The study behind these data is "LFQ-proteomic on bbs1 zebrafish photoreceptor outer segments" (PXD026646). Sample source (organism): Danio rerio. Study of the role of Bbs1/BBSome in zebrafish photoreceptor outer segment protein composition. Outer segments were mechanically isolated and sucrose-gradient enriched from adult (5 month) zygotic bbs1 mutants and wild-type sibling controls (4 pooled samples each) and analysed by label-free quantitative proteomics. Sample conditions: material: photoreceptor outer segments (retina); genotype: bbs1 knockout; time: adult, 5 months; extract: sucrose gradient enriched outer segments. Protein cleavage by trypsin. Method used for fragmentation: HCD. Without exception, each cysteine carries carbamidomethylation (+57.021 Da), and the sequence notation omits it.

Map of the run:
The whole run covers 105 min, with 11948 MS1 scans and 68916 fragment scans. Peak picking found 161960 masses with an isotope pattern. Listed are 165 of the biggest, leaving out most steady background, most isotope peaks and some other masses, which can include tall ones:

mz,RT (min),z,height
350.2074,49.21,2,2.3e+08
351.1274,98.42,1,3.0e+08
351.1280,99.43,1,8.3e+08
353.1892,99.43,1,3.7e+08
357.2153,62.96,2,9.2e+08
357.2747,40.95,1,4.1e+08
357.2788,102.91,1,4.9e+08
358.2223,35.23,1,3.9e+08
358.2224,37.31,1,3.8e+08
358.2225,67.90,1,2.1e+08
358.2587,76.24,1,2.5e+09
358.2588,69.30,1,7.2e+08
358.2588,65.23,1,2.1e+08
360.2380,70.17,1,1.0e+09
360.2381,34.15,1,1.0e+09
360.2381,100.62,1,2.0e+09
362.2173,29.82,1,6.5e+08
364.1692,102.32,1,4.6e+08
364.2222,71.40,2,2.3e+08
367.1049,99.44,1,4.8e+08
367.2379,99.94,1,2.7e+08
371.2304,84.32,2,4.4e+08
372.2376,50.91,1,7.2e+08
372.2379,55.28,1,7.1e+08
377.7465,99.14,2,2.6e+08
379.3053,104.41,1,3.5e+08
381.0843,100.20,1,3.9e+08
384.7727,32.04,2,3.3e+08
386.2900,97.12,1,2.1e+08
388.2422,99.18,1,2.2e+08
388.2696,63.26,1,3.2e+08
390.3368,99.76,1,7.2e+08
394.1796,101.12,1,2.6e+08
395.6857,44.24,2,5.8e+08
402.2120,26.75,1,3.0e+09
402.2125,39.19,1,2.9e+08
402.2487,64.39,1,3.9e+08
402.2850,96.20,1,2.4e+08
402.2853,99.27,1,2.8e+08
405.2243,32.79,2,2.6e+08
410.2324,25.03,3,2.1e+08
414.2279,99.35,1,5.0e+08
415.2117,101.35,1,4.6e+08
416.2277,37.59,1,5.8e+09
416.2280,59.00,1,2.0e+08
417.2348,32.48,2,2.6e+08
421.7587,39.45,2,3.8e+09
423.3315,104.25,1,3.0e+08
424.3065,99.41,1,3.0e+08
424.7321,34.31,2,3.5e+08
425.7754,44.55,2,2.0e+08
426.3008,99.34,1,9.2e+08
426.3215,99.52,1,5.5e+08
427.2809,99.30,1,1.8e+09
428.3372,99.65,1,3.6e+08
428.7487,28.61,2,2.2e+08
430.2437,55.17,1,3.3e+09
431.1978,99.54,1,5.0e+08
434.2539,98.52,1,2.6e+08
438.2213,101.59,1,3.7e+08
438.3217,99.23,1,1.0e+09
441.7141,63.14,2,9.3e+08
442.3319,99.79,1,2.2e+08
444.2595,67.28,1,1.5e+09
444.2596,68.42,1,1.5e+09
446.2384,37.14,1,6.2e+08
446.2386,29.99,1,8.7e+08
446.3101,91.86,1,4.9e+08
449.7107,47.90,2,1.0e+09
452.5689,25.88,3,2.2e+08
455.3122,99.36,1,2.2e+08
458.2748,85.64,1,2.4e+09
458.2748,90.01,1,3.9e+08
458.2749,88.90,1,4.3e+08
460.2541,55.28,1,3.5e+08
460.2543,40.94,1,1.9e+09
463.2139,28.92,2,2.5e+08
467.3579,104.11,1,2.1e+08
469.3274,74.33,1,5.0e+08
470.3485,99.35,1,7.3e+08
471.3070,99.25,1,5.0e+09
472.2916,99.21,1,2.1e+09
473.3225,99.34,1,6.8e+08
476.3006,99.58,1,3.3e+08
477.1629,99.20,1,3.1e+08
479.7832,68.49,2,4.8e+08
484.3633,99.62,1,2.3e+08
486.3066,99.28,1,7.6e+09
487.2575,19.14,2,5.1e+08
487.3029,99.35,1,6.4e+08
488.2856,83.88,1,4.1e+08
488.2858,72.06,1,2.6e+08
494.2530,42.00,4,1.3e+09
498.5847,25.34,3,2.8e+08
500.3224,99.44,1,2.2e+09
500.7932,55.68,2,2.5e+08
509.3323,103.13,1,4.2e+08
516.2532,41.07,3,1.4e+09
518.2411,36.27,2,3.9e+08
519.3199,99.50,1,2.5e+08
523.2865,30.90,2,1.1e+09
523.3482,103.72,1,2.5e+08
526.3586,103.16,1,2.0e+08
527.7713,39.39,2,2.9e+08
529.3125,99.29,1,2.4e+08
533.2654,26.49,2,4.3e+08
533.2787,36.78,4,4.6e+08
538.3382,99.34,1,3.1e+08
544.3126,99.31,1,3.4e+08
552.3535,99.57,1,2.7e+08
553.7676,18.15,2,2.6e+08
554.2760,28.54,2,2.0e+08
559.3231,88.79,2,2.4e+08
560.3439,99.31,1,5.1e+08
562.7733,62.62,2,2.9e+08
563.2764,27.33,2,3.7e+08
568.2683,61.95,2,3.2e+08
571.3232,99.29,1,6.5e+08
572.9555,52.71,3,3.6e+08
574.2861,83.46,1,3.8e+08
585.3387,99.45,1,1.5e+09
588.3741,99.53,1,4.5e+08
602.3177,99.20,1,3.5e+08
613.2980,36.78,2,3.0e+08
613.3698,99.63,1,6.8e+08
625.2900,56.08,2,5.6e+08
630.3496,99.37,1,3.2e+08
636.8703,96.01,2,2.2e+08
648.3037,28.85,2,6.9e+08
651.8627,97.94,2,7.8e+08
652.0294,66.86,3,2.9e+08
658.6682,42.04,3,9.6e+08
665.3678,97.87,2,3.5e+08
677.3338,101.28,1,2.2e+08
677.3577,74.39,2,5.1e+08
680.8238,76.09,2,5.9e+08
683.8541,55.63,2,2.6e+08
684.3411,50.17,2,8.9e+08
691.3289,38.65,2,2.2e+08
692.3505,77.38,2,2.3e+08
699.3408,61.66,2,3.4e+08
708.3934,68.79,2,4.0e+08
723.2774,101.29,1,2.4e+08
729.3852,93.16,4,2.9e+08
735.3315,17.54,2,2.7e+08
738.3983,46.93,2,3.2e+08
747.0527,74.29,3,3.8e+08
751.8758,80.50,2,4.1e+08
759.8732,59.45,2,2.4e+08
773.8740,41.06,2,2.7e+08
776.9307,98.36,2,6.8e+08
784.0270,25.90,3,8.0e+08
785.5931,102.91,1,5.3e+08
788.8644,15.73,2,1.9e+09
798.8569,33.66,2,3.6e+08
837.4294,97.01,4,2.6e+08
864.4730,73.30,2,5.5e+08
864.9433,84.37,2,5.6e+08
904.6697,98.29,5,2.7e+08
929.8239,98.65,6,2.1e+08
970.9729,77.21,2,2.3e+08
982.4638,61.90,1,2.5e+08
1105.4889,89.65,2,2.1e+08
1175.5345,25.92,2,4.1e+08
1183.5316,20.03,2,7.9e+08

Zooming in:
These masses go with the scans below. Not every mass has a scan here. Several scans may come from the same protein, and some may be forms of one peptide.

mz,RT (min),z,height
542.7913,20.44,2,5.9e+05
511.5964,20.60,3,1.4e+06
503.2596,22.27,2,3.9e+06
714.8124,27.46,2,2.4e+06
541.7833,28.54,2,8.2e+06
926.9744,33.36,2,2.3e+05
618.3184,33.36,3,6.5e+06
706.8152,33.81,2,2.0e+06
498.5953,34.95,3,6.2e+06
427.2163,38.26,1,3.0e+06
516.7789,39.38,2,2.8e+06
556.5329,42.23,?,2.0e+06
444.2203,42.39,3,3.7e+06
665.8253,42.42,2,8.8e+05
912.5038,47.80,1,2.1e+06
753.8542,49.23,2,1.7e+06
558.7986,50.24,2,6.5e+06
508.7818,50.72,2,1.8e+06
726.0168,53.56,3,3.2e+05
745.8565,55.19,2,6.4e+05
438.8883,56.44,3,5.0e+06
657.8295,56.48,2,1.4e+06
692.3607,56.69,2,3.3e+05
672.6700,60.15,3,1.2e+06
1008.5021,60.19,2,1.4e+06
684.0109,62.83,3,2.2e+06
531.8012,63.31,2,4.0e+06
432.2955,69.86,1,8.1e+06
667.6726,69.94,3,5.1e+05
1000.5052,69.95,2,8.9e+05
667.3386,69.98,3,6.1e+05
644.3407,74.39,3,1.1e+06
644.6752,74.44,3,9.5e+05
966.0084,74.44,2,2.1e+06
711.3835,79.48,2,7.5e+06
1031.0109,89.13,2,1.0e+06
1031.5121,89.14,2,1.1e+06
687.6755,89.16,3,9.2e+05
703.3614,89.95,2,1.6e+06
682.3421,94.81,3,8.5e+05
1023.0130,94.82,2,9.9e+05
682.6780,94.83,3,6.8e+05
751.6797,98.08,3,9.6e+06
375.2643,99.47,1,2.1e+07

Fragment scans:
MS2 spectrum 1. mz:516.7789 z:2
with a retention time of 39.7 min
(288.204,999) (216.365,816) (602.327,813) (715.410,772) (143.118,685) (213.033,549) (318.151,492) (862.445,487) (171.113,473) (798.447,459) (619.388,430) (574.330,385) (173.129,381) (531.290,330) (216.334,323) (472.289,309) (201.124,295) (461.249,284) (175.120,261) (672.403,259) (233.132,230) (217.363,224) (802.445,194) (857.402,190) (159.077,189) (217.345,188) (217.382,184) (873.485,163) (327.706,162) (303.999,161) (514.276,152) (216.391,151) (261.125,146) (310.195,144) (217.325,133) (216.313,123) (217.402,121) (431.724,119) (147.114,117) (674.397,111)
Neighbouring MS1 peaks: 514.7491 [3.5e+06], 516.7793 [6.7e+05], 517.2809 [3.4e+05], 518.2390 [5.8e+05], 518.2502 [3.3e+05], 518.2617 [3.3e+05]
Shortlist:
1. AVM[+15.9949]LAQDIR | confident
Peak identities: 175.120 = y1, 288.204 = y2, 531.290 = y4, 602.327 = y5, 715.410 = y6, 862.445 = y7, 431.724 = y7^2, 171.113 = b2, 318.151 = b3, 798.447 = y7-64, 143.118 = a2, 233.132 = internal-M[+15.9949]L-28, 261.125 = internal-M[+15.9949]L
Probably mixed in: SAADIISQAR/2 at m/z 516.28, with 159.077 = b2, 461.249 = y4, 574.330 = y5, 802.445 = y7, 873.485 = y8

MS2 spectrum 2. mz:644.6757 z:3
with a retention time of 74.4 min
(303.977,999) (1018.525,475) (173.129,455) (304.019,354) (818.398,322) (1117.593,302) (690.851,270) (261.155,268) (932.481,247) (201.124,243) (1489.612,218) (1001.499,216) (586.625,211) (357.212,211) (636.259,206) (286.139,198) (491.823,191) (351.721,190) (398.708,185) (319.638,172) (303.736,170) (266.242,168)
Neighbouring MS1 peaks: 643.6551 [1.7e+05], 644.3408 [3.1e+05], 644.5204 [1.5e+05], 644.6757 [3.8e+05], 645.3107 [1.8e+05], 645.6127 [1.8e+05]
Shortlist:
1. LGDVSQITVSLNNTDLNK via the M+1 peak | fairly confident
Peak identities: 261.155 = y2, 818.398 = y7, 1117.593 = y10, 286.139 = b3, 357.212 = y3-17

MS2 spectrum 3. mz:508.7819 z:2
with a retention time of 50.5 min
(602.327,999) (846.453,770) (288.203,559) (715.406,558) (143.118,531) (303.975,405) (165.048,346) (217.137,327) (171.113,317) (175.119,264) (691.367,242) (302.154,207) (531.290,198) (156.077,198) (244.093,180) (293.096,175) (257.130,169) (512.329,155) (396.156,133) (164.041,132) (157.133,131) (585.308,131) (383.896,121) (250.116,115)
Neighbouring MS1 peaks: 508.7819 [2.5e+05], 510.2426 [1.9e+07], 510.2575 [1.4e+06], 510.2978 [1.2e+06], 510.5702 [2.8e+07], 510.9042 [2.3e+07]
Relative to scan 1, this peptide measures about 15.99 Da lighter. The peaks in common include scan 1's b2, y1, y2, y4, y5 and y6. Moved by the same mass: scan 1's b3 to 302.154, y7 to 846.453.
Shortlist:
1. AVMLAQDIR | confident
Peak identities: 175.119 = y1, 288.203 = y2, 531.290 = y4, 602.327 = y5, 715.406 = y6, 846.453 = y7, 171.113 = b2, 302.154 = b3, 143.118 = a2, 244.093 = internal-QD

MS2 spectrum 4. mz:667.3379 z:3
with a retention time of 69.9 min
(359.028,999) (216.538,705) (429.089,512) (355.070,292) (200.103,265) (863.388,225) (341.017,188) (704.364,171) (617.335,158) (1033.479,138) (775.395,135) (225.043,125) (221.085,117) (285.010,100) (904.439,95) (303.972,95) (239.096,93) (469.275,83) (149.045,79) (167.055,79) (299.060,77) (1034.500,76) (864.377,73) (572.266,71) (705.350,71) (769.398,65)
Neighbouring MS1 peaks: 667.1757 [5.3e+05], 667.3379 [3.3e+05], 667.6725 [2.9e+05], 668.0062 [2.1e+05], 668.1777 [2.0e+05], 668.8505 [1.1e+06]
Shortlist:
1. AQIGVIEGAQEEASPELMK | fairly confident
Peak identities: 617.335 = y5, 704.364 = y6, 775.395 = y7, 904.439 = y8, 1033.479 = y9, 200.103 = b2, 469.275 = b5, 572.266 = y10-18^2

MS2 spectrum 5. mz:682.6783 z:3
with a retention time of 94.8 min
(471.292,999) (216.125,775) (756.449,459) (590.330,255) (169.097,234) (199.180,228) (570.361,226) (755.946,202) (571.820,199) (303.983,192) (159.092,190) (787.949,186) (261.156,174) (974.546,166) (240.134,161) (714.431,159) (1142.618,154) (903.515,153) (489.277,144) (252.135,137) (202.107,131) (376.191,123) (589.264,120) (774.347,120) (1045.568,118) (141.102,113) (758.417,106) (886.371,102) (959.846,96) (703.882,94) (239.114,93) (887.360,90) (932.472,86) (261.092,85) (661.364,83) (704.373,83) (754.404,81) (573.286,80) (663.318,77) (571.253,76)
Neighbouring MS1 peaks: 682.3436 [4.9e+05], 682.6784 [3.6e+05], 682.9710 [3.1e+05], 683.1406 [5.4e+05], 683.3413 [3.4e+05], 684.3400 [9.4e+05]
Shortlist:
1. QTVMEGQEPAAFWVPLGGK via the M+1 peak | confident
Peak identities: 261.156 = y3, 471.292 = y5, 570.361 = y6, 756.449 = y7, 903.515 = y8, 974.546 = y9, 571.820 = y11^2, 589.264 = b5, 774.347 = b7, 571.253 = b5-18, 886.371 = b8-17, 141.102 = internal-PA-28, 169.097 = internal-PA, 240.134 = internal-PAA, 261.092 = internal-ME, 573.286 = internal-PAAFW, 159.092 = W immonium

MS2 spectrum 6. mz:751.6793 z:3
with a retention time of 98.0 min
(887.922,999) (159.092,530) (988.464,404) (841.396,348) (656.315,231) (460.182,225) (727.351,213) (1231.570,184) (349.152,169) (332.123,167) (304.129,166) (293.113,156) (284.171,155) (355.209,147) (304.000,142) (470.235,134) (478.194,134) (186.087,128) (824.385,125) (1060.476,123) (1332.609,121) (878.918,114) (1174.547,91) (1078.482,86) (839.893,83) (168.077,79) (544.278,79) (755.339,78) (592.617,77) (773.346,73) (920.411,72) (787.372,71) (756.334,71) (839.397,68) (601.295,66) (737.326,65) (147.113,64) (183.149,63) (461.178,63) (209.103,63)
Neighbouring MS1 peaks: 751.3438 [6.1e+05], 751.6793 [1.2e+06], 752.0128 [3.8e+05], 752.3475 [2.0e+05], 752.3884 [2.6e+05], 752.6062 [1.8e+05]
Shortlist:
1. QGYEPPTFTGWFNAWDAHK via the M+1 peak | confident
Peak identities: 147.113 = y1, 284.171 = y2, 355.209 = y3, 470.235 = y4, 656.315 = y5, 727.351 = y6, 841.396 = y7, 988.464 = y8, 1174.547 = y9, 1231.570 = y10, 1332.609 = y11, 839.397 = y14^2, 887.922 = y15^2, 186.087 = b2, 349.152 = b3, 478.194 = b4, 773.346 = b7, 920.411 = b8, 1078.482 = b10, 878.918 = y15-18^2, 168.077 = b2-18, 332.123 = b3-17, 460.182 = b4-18, 755.339 = b7-18, 1060.476 = b10-18, 209.103 = internal-AH, 293.113 = internal-YE, 544.278 = internal-PPTFT, 601.295 = internal-PPTFTG, 159.092 = W immonium, 839.893 = y14^2 isotope

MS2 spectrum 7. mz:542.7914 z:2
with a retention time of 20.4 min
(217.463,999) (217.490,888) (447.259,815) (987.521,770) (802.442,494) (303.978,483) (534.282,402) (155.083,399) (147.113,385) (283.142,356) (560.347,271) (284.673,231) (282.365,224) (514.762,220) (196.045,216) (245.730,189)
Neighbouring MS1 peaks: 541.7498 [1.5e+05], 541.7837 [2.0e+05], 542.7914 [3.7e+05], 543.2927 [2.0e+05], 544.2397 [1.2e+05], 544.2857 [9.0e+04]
Shortlist:
1. PGQNQISNVK | confident
Peak identities: 147.113 = y1, 447.259 = y4, 560.347 = y5, 802.442 = y7, 987.521 = y9, 155.083 = b2, 283.142 = b3, 534.282 = p-17^2

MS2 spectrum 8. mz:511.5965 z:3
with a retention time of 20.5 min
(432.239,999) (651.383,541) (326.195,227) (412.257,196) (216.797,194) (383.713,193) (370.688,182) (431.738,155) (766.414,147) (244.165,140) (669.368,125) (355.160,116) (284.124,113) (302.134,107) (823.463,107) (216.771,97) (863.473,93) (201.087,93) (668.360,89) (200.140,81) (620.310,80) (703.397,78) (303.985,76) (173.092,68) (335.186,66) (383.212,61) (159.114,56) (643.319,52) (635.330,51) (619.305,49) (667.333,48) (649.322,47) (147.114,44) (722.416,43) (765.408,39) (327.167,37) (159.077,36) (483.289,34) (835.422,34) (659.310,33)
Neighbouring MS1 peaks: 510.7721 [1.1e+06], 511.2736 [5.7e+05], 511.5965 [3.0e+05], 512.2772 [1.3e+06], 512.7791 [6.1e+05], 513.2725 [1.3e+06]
Shortlist:
1. AKPSGM[+15.9949]QNSEQLVK | tentative
Peak identities: 147.114 = y1, 244.165 = y4^2, 703.397 = y6, 667.333 = y12^2, 200.140 = b2, 635.330 = y12-64^2

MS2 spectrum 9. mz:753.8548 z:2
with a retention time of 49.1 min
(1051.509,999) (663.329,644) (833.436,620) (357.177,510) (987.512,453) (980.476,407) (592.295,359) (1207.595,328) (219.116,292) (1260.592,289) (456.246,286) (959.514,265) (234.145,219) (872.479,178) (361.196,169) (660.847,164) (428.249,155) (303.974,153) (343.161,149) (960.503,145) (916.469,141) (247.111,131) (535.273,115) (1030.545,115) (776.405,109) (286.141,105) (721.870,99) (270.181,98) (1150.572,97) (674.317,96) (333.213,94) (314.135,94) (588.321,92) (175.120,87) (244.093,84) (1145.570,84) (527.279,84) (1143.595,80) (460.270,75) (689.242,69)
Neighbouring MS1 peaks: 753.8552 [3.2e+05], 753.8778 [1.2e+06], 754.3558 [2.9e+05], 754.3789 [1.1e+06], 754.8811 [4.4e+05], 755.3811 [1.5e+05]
Shortlist:
1. M[+15.9949]VDDASGQVQVWR | confident
Peak identities: 175.120 = y1, 361.196 = y2, 460.270 = y3, 588.321 = y4, 872.479 = y7, 959.514 = y8, 1030.545 = y9, 1145.570 = y10, 1260.592 = y11, 247.111 = b2, 219.116 = a2

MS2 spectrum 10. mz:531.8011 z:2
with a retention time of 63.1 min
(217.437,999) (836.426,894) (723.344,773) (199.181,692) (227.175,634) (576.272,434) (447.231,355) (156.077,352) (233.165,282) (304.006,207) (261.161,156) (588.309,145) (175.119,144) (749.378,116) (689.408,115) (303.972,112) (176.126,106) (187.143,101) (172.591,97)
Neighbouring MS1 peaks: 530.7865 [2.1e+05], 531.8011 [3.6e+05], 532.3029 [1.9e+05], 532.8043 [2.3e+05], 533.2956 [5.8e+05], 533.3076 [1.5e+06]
Shortlist:
1. LIIFEGGTGR | confident
Peak identities: 175.119 = y1, 447.231 = y5, 576.272 = y6, 723.344 = y7, 836.426 = y8, 227.175 = b2, 199.181 = a2, 233.165 = internal-IF-28, 261.161 = internal-IF

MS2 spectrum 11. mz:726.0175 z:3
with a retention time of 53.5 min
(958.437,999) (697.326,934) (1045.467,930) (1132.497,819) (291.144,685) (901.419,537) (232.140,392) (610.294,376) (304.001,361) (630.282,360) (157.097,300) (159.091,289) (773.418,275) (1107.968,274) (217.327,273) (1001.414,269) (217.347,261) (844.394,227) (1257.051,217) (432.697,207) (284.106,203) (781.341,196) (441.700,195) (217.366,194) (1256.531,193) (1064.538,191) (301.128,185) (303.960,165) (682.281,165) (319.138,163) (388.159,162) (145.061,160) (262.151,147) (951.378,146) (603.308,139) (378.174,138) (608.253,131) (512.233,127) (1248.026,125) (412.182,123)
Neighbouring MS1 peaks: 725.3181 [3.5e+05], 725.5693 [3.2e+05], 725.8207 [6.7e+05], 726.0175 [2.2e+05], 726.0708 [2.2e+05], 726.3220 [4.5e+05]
Shortlist:
1. HATQDEVTASAYQAVNLDNK via the M+1 peak | leaning
Peak identities: 603.308 = y5, 773.418 = y7, 1064.538 = y9, 682.281 = b6, 781.341 = b7, 441.700 = b8^2, 432.697 = b8-18^2, 1256.531 = b12-18

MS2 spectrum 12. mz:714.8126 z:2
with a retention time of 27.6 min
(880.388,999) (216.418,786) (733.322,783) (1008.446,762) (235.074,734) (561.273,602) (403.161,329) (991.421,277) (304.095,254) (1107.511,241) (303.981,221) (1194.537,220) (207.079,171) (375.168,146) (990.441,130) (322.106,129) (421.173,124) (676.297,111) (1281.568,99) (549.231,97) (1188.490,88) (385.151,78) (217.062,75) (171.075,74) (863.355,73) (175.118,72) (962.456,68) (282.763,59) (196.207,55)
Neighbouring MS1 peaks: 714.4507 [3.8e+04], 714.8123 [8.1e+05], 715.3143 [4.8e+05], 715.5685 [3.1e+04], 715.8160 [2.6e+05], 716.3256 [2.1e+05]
Shortlist:
1. M[+15.9949]SSVQFGDGSQNR | confident
Peak identities: 175.118 = y1, 561.273 = y5, 676.297 = y6, 733.322 = y7, 880.388 = y8, 1008.446 = y9, 1107.511 = y10, 1194.537 = y11, 1281.568 = y12, 235.074 = b2, 322.106 = b3, 421.173 = b4, 549.231 = b5, 863.355 = y8-17, 990.441 = y9-18, 991.421 = y9-17, 171.075 = b2-64, 217.062 = b2-18, 304.095 = b3-18, 403.161 = b4-18, 207.079 = a2

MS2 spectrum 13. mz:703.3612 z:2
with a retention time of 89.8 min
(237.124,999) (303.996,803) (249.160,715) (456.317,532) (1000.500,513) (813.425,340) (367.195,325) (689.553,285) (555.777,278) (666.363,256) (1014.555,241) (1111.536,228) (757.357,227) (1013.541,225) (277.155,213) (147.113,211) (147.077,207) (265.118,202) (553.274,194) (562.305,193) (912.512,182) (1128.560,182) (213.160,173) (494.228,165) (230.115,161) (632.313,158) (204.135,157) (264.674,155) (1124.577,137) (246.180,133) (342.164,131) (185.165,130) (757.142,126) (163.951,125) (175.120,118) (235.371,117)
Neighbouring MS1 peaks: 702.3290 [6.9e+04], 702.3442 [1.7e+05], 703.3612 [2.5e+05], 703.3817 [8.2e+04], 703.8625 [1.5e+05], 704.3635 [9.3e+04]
Shortlist:
1. TYQTVFLWYGK | confident
Peak identities: 147.113 = y1, 204.135 = y2, 367.195 = y3, 553.274 = y4, 666.363 = y5, 813.425 = y6, 912.512 = y7, 1013.541 = y8, 265.118 = b2, 494.228 = b4, 1124.577 = y9-17, 562.305 = y9-18^2, 237.124 = a2

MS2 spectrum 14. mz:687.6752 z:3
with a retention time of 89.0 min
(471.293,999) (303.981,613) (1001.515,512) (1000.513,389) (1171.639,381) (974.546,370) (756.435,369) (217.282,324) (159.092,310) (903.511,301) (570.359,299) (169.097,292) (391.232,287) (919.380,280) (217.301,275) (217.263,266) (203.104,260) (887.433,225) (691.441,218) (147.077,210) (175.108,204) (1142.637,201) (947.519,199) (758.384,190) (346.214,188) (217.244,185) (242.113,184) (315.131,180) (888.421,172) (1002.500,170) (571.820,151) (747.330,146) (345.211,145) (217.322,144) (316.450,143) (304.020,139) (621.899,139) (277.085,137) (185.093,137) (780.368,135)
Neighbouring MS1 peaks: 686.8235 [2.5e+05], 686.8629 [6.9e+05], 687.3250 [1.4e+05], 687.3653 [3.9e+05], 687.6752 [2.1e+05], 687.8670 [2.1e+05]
Shortlist:
1. QTVM[+15.9949]EGQEPAAFWVPLGGK | fairly confident
Peak identities: 471.293 = y5, 570.359 = y6, 756.435 = y7, 903.511 = y8, 974.546 = y9, 1142.637 = y11, 571.820 = y11^2, 919.380 = b8, 315.131 = internal-EGQ, 159.092 = W immonium

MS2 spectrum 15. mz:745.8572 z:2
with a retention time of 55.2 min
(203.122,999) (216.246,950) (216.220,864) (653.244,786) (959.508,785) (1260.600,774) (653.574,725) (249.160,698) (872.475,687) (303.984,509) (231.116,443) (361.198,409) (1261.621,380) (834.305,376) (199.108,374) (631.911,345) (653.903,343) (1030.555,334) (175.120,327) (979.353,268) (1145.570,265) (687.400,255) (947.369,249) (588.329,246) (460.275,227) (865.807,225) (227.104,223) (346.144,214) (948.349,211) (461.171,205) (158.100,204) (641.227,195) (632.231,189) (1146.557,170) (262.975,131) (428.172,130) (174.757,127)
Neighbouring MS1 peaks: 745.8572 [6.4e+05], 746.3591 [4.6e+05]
Against scan 9, this peptide measures about 16.00 Da lighter. The peaks in common include scan 9's y2, y3, y4, y7, y8, y9, y10 and y11. Moved by the same mass: that scan's b2 to 231.116.
Shortlist:
1. MVDDASGQVQVWR | confident
Peak identities: 175.120 = y1, 361.198 = y2, 460.275 = y3, 588.329 = y4, 687.400 = y5, 872.475 = y7, 959.508 = y8, 1030.555 = y9, 1145.570 = y10, 1260.600 = y11, 231.116 = b2, 346.144 = b3, 461.171 = b4, 203.122 = a2

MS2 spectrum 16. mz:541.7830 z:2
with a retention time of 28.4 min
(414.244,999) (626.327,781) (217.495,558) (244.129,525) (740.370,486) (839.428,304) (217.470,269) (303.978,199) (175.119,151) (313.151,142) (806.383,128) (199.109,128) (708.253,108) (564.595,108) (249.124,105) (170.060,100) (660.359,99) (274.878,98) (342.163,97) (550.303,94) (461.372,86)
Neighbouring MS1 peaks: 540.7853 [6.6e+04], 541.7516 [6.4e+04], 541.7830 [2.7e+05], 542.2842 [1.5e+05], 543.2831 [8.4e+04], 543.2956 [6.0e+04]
Shortlist:
1. SGVVNPDPAAR | confident
Peak identities: 175.119 = y1, 414.244 = y4, 626.327 = y6, 740.370 = y7, 839.428 = y8, 244.129 = b3

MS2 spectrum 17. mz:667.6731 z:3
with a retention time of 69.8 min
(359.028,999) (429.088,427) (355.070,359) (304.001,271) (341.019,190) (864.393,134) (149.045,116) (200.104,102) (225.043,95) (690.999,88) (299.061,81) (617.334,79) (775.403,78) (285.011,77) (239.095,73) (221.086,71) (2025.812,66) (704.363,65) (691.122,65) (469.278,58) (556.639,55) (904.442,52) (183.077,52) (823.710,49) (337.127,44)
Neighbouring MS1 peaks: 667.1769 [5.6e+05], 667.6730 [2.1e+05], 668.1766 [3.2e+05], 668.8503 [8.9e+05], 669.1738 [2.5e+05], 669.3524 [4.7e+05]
Shortlist:
1. AQIGVIEGAQEEASPELMK via the M+1 peak | fairly confident
Peak identities: 617.334 = y5, 704.363 = y6, 775.403 = y7, 904.442 = y8, 200.104 = b2, 469.278 = b5, 183.077 = b2-17

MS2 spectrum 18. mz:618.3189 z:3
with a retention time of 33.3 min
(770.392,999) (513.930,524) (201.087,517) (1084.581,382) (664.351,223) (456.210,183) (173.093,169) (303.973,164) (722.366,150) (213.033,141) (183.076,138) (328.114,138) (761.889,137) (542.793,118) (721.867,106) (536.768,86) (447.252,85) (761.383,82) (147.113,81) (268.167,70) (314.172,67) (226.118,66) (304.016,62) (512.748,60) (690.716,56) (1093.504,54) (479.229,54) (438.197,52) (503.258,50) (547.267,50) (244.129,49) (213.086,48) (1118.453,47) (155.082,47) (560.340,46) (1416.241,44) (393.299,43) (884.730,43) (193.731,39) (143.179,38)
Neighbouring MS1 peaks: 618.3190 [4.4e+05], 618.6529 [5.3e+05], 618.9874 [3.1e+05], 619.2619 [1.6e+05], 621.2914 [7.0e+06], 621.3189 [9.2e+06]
Relative to scan 7, this peptide measures about 768.37 Da heavier. The peaks in common include that scan's y1, y4 and y5.
Shortlist:
1. EAIPDDKPGQNQISNVK | confident
Peak identities: 147.113 = y1, 447.252 = y4, 560.340 = y5, 1084.581 = y10, 542.793 = y10^2, 664.351 = y12^2, 721.867 = y13^2, 770.392 = y14^2, 513.930 = y14^3, 201.087 = b2, 314.172 = b3, 761.383 = y14-18^2, 183.076 = b2-18, 173.093 = a2, 155.082 = internal-PG, 213.086 = internal-PD, 244.129 = internal-DK, 328.114 = internal-PDD, 456.210 = internal-PDDK, 722.366 = y13^2 isotope, 761.889 = y14-18^2 isotope

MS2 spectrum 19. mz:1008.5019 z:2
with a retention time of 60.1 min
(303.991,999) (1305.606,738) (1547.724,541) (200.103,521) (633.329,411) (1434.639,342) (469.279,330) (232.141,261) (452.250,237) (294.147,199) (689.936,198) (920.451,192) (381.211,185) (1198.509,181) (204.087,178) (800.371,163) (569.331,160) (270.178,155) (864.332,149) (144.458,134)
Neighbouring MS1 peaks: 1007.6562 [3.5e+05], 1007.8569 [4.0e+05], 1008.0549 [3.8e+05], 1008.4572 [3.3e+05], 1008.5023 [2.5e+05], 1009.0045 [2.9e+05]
Against scan 4, the neutral mass is about 16.00 Da heavier. Shared peaks include scan 4's b2 and b5. Shifted by that mass: that scan's y5 to 633.329, y8 to 920.451.
Shortlist:
1. AQIGVIEGAQEEASPELM[+15.9949]K | fairly confident
Peak identities: 294.147 = y2, 633.329 = y5, 920.451 = y8, 1305.606 = y12, 1434.639 = y13, 1547.724 = y14, 200.103 = b2, 469.279 = b5, 569.331 = y5-64, 452.250 = b5-17

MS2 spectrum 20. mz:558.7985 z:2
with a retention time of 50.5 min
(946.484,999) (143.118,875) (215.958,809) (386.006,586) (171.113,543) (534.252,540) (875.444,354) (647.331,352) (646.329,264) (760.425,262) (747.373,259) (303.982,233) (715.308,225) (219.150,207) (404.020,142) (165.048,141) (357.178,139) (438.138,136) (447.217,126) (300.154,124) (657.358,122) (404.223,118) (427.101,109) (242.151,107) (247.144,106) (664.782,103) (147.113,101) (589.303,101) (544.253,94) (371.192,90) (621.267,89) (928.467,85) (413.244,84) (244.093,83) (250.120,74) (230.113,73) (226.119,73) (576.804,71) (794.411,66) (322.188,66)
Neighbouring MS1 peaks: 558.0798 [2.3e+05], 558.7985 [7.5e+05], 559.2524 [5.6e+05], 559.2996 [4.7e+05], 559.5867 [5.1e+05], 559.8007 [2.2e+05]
Shortlist:
1. AVADLLSGQDK | confident
Peak identities: 147.113 = y1, 447.217 = y4, 534.252 = y5, 647.331 = y6, 760.425 = y7, 875.444 = y8, 946.484 = y9, 171.113 = b2, 242.151 = b3, 357.178 = b4, 928.467 = y9-18, 143.118 = a2, 244.093 = internal-QD, 300.154 = internal-ADL

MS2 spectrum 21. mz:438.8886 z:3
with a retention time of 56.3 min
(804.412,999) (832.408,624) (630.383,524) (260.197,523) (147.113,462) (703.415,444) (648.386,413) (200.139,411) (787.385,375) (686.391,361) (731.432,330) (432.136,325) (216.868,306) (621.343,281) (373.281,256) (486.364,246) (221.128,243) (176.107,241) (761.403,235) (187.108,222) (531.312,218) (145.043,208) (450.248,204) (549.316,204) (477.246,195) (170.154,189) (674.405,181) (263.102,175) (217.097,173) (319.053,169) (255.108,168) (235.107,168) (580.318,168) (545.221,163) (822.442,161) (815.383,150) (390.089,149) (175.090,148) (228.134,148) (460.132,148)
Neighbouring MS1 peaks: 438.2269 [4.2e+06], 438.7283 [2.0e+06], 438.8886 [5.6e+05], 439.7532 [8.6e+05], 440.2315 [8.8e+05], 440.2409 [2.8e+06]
Shortlist:
1. FDVMELHAQPK | fairly confident
Peak identities: 147.113 = y1, 580.318 = y5, 822.442 = y7, 477.246 = y8^2, 263.102 = b2, 235.107 = a2

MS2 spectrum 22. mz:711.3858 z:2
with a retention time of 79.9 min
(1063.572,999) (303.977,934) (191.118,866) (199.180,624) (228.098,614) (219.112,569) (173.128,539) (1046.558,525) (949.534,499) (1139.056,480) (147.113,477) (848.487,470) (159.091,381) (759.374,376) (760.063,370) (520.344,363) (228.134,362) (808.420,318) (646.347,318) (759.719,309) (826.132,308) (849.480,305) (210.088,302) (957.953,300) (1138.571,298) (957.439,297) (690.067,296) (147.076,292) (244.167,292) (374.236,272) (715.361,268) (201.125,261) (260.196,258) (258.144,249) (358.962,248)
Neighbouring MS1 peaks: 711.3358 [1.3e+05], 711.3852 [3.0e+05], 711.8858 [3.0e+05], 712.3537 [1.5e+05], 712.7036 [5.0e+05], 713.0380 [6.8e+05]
Shortlist:
1. ASSLNTNDVFLLK | confident
Peak identities: 147.113 = y1, 260.196 = y2, 520.344 = y4, 848.487 = y7, 949.534 = y8, 1063.572 = y9, 1046.558 = y9-17, 228.098 = b3-18

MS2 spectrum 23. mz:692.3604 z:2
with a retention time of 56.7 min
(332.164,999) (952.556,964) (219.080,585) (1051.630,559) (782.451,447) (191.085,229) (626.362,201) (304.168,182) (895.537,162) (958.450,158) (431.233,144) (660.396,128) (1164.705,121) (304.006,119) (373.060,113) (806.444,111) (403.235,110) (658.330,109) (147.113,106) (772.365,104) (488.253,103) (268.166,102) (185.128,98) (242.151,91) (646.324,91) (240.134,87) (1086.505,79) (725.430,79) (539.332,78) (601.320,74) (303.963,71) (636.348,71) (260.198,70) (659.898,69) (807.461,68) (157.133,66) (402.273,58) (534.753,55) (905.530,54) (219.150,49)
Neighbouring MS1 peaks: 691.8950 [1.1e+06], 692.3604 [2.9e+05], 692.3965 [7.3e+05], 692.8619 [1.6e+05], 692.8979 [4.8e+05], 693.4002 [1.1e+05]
Shortlist:
1. AIIQWNGPQSNR | fairly confident
Peak identities: 658.330 = y6, 772.365 = y7, 958.450 = y8, 1086.505 = y9, 185.128 = b2, 534.753 = y9-18^2, 157.133 = a2
Probably mixed in: M[+15.9949]ALVGLGVSHAALK/2 at m/z 691.90, with 147.113 = y1, 219.080 = b2, 260.198 = y2, 332.164 = b3, 402.273 = y4, 431.233 = b4, 488.253 = b5, 539.332 = y5, 626.362 = y6, 725.430 = y7, 782.451 = y8, 895.537 = y9, 952.556 = y10, 1051.630 = y11, 1164.705 = y12

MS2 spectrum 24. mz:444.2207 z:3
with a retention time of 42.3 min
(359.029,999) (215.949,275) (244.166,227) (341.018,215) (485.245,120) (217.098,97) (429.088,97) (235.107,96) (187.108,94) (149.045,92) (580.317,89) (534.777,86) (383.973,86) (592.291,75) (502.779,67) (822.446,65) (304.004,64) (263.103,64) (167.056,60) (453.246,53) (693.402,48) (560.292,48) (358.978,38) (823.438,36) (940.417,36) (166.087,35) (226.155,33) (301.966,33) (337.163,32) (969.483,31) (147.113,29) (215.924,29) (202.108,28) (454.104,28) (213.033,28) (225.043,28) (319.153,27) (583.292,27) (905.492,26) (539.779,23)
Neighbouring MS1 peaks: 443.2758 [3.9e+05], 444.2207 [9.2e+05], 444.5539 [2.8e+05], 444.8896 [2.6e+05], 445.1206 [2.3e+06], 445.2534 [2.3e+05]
Compared with scan 21, this peptide measures about 16.00 Da heavier. The peaks in common include scan 21's b2, y1, y5 and y7. Shifted by that mass, divided by the ion's charge: that scan's y8^2 to 485.245.
Shortlist:
1. FDVM[+15.9949]ELHAQPK | confident
Peak identities: 147.113 = y1, 244.166 = y2, 580.317 = y5, 693.402 = y6, 822.446 = y7, 969.483 = y8, 485.245 = y8^2, 534.777 = y9^2, 592.291 = y10^2, 263.103 = b2, 226.155 = y2-18, 453.246 = y8-64^2, 502.779 = y9-64^2, 560.292 = y10-64^2, 583.292 = y10-18^2, 235.107 = a2, 337.163 = internal-HAQ

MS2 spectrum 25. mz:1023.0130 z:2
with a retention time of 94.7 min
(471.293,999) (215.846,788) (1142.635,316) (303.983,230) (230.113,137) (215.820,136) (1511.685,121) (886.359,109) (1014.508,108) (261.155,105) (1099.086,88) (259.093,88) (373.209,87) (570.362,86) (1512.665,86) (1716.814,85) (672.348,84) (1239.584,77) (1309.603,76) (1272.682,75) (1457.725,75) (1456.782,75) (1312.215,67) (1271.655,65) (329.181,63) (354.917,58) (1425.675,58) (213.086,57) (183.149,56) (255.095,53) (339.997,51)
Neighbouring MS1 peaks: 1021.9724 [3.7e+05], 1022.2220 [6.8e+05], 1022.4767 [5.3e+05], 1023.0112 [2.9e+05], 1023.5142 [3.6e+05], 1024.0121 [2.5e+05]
Against scan 14, the neutral mass is about 15.99 Da lighter. The peaks in common include that scan's y5, y6 and y11.
Shortlist:
1. QTVMEGQEPAAFWVPLGGK | fairly confident
Peak identities: 261.155 = y3, 471.293 = y5, 570.362 = y6, 1142.635 = y11, 230.113 = b2, 329.181 = b3, 213.086 = b2-17, 886.359 = b8-17, 672.348 = internal-PAAFWV

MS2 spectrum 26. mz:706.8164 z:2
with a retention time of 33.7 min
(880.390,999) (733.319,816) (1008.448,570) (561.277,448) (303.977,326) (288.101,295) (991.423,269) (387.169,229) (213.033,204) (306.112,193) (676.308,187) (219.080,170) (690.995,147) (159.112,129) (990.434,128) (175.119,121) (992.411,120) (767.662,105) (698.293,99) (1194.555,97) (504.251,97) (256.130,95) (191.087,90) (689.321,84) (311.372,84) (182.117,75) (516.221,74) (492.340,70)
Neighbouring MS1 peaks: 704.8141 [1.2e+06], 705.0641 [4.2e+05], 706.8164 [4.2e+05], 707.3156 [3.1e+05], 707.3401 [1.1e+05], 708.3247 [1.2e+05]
Compared with scan 12, this peptide measures about 15.99 Da lighter. Shared peaks include that scan's y1, y5, y6, y7, y8, y9 and y11. Moved by the same mass: scan 12's b2 to 219.080, b3 to 306.112.
Shortlist:
1. MSSVQFGDGSQNR | confident
Peak identities: 175.119 = y1, 504.251 = y4, 561.277 = y5, 676.308 = y6, 733.319 = y7, 880.390 = y8, 1008.448 = y9, 1194.555 = y11, 219.080 = b2, 306.112 = b3, 990.434 = y9-18, 991.423 = y9-17, 288.101 = b3-18, 387.169 = b4-18, 516.221 = b5-17, 191.087 = a2, 698.293 = p-17^2

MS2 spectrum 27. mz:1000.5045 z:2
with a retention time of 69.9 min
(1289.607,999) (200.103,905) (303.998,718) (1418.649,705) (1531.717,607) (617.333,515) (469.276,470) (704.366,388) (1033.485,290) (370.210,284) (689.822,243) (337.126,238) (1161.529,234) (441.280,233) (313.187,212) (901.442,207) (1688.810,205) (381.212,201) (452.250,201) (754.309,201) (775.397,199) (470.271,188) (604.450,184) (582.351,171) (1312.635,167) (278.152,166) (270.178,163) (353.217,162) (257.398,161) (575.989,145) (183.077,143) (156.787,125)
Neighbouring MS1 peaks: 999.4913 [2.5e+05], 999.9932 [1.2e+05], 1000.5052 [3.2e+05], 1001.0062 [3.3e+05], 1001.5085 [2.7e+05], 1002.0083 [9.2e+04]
The same neutral mass as scan 4, at another charge and at about the same time. Recurring here: scan 4's b2, b5, y5, y6, y7 and y9.
Shortlist:
1. AQIGVIEGAQEEASPELMK | confident
Peak identities: 278.152 = y2, 617.333 = y5, 704.366 = y6, 775.397 = y7, 1033.485 = y9, 1161.529 = y10, 1289.607 = y12, 1418.649 = y13, 1531.717 = y14, 200.103 = b2, 313.187 = b3, 370.210 = b4, 469.276 = b5, 582.351 = b6, 183.077 = b2-17, 452.250 = b5-17, 441.280 = a5

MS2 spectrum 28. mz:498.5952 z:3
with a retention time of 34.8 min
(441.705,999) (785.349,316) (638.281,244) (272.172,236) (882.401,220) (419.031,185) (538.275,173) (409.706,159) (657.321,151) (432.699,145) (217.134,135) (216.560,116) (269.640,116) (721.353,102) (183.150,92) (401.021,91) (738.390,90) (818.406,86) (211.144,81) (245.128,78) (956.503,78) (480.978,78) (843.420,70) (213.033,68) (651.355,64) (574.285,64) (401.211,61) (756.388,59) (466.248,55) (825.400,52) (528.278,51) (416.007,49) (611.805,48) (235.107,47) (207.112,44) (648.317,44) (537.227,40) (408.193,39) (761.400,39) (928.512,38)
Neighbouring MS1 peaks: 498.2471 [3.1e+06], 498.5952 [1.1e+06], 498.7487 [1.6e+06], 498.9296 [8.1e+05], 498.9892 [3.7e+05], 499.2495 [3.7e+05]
Shortlist:
1. RLEEEVSLHEPR | confident
Peak identities: 272.172 = y2, 401.211 = y3, 538.275 = y4, 269.640 = y4^2, 651.355 = y5, 738.390 = y6, 528.278 = b4, 657.321 = b5, 756.388 = b6, 843.420 = b7, 956.503 = b8, 611.805 = b10^2, 928.512 = a8

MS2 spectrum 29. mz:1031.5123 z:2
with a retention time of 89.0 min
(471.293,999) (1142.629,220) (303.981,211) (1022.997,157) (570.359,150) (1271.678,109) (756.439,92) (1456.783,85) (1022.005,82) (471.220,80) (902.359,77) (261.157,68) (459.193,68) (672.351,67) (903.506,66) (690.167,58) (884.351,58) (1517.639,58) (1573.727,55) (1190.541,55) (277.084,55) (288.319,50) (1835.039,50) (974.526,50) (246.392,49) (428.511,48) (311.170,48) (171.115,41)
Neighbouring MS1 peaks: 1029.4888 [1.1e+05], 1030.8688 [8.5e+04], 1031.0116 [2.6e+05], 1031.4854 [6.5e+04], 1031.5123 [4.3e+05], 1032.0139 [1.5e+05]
Shortlist:
1. QTVM[+15.9949]EGQEPAAFWVPLGGK via the M+1 peak | fairly confident
Peak identities: 261.157 = y3, 471.293 = y5, 570.359 = y6, 756.439 = y7, 903.506 = y8, 1142.629 = y11, 1271.678 = y12, 311.170 = b3-18, 459.193 = b4-17, 902.359 = b8-17, 1022.005 = p-18^2, 171.115 = internal-LG, 277.084 = internal-M[+15.9949]E, 672.351 = internal-PAAFWV

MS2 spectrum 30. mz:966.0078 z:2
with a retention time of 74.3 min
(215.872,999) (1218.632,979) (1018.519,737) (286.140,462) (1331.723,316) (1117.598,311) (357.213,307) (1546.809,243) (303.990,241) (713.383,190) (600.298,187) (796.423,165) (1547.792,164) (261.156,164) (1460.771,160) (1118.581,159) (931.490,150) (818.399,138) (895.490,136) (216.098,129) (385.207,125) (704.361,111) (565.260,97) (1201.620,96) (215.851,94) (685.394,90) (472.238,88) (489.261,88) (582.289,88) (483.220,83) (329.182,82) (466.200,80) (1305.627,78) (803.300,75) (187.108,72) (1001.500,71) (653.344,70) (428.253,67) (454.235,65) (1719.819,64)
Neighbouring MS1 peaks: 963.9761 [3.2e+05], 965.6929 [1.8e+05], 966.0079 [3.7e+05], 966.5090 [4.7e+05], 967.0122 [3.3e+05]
Shortlist:
1. LGDVSQITVSLNNTDLNK | confident
Peak identities: 261.156 = y2, 489.261 = y4, 704.361 = y6, 818.399 = y7, 931.490 = y8, 1018.519 = y9, 1117.598 = y10, 1218.632 = y11, 1331.723 = y12, 1546.809 = y14, 286.140 = b3, 385.207 = b4, 472.238 = b5, 600.298 = b6, 713.383 = b7, 357.213 = y3-17, 1001.500 = y9-17, 1201.620 = y11-17, 454.235 = b5-18, 582.289 = b6-18, 796.423 = b8-18, 895.490 = b9-18, 187.108 = internal-VS, 216.098 = internal-SQ, 329.182 = internal-SQI, 428.253 = internal-VSQI

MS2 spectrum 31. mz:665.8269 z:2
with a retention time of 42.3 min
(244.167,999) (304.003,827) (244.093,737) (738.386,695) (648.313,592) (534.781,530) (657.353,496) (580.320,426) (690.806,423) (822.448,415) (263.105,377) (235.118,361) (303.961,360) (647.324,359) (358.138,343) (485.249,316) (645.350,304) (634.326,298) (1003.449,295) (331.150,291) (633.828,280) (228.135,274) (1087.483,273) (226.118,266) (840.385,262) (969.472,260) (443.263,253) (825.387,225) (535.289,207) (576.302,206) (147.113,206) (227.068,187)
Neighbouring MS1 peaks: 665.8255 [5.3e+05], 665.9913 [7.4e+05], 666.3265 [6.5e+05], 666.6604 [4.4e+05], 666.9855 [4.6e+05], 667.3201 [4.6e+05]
The same neutral mass as scan 24, in a different charge state and at about the same time. Recurring here: scan 24's b2, y1, y2, y5, y7, y8, y8^2 and y9^2.
Shortlist:
1. FDVM[+15.9949]ELHAQPK | confident
Peak identities: 147.113 = y1, 244.167 = y2, 443.263 = y4, 580.320 = y5, 822.448 = y7, 969.472 = y8, 485.249 = y8^2, 534.781 = y9^2, 263.105 = b2, 1087.483 = b9, 633.828 = p-64^2, 634.326 = p-64^2 isotope

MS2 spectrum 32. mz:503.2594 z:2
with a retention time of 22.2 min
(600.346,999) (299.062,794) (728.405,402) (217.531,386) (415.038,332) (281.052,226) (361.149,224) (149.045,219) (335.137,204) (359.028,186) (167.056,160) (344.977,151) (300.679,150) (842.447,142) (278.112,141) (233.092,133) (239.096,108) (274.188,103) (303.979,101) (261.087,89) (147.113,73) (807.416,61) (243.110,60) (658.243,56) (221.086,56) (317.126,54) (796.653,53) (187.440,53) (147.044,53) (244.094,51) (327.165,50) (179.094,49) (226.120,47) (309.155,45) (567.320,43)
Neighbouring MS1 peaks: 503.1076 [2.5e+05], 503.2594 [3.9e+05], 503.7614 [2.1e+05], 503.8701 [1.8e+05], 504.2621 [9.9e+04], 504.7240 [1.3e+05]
Shortlist:
1. YNGAPTQVR | confident
Peak identities: 274.188 = y2, 600.346 = y5, 300.679 = y5^2, 728.405 = y7, 842.447 = y8, 278.112 = b2, 335.137 = b3, 261.087 = b2-17, 317.126 = b3-18, 226.120 = internal-GAP, 243.110 = internal-NGA, 309.155 = internal-PTQ-18, 327.165 = internal-PTQ

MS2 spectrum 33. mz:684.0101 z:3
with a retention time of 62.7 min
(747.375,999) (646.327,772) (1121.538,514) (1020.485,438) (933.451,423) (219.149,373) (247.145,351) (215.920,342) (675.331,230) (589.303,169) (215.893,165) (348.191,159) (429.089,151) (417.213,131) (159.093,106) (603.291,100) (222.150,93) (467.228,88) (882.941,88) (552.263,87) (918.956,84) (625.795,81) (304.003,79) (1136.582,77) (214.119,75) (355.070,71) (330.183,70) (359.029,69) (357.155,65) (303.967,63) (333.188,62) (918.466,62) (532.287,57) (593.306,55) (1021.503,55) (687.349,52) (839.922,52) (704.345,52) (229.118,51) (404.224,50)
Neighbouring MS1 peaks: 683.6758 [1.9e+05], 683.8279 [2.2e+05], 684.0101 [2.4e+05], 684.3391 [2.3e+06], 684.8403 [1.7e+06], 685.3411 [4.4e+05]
Shortlist:
1. GGVASGFTHVETNVYNIQR via the M+1 peak | tentative
Peak identities: 1136.582 = y9, 882.941 = y15^2, 918.466 = y16^2, 214.119 = b3

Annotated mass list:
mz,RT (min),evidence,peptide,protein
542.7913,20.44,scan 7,PGQNQISNVK,vill
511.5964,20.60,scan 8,AKPSGM[+15.9949]QNSEQLVK (only a guess),"vill, if the peptide is right"
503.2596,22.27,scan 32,YNGAPTQVR,vill
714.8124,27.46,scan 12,M[+15.9949]SSVQFGDGSQNR,vill
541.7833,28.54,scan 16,SGVVNPDPAAR,vill
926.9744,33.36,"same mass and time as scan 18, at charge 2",EAIPDDKPGQNQISNVK,vill
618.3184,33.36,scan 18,EAIPDDKPGQNQISNVK,vill
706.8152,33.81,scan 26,MSSVQFGDGSQNR,vill
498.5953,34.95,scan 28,RLEEEVSLHEPR,vill
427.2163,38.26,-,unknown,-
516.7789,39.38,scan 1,AVM[+15.9949]LAQDIR,vill
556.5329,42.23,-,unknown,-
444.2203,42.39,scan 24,FDVM[+15.9949]ELHAQPK,vill
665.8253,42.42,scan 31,FDVM[+15.9949]ELHAQPK,vill
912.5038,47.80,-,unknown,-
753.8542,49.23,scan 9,M[+15.9949]VDDASGQVQVWR,vill
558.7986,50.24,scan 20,AVADLLSGQDK,vill
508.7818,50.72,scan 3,AVMLAQDIR,vill
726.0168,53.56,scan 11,HATQDEVTASAYQAVNLDNK via the M+1 peak (uncertain),"vill, if the peptide is right"
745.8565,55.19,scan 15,MVDDASGQVQVWR,vill
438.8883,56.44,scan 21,FDVMELHAQPK,vill
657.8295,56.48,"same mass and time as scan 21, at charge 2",FDVMELHAQPK,vill
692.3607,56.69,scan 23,AIIQWNGPQSNR,vill
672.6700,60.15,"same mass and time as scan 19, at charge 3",AQIGVIEGAQEEASPELM[+15.9949]K,vill
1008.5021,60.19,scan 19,AQIGVIEGAQEEASPELM[+15.9949]K,vill
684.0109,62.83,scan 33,GGVASGFTHVETNVYNIQR via the M+1 peak (only a guess),"vill, if the peptide is right"
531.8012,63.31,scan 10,LIIFEGGTGR,vill
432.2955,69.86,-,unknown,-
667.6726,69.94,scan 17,AQIGVIEGAQEEASPELMK via the M+1 peak,vill
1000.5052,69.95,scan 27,AQIGVIEGAQEEASPELMK,vill
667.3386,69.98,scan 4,AQIGVIEGAQEEASPELMK,vill
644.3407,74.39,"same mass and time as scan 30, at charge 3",LGDVSQITVSLNNTDLNK,vill
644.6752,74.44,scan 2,LGDVSQITVSLNNTDLNK via the M+1 peak,vill
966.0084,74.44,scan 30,LGDVSQITVSLNNTDLNK,vill
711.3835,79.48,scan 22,ASSLNTNDVFLLK,vill
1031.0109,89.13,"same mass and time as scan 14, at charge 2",QTVM[+15.9949]EGQEPAAFWVPLGGK,vill
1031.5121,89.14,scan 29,QTVM[+15.9949]EGQEPAAFWVPLGGK via the M+1 peak,vill
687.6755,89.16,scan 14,QTVM[+15.9949]EGQEPAAFWVPLGGK,vill
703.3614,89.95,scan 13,TYQTVFLWYGK,vill
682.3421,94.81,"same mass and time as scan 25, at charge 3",QTVMEGQEPAAFWVPLGGK,vill
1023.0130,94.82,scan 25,QTVMEGQEPAAFWVPLGGK,vill
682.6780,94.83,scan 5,QTVMEGQEPAAFWVPLGGK via the M+1 peak,vill
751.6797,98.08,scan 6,QGYEPPTFTGWFNAWDAHK via the M+1 peak,vill
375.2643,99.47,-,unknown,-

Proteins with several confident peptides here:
- Scans 1, 2, 3, 4, 5, 6, 7, 9, 10, 12, 13, 14, 15, 16, 17, 18, 19, 20, 21, 22, 23, 24, 25, 26, 27, 28, 29, 30, 31 and 32: 18 peptides of Villin-like protein isoform X1 (vill, A0A8M9P642). These scans cover residues 230-241, 247-255, 263-281, 296-312, 433-443, 450-462, 528-536, 554-574, 595-618, 630-659, 667-678, 758-776, 790-807 and 832-844 of its 910 residues. Scans 8, 11 and 33 may belong here too.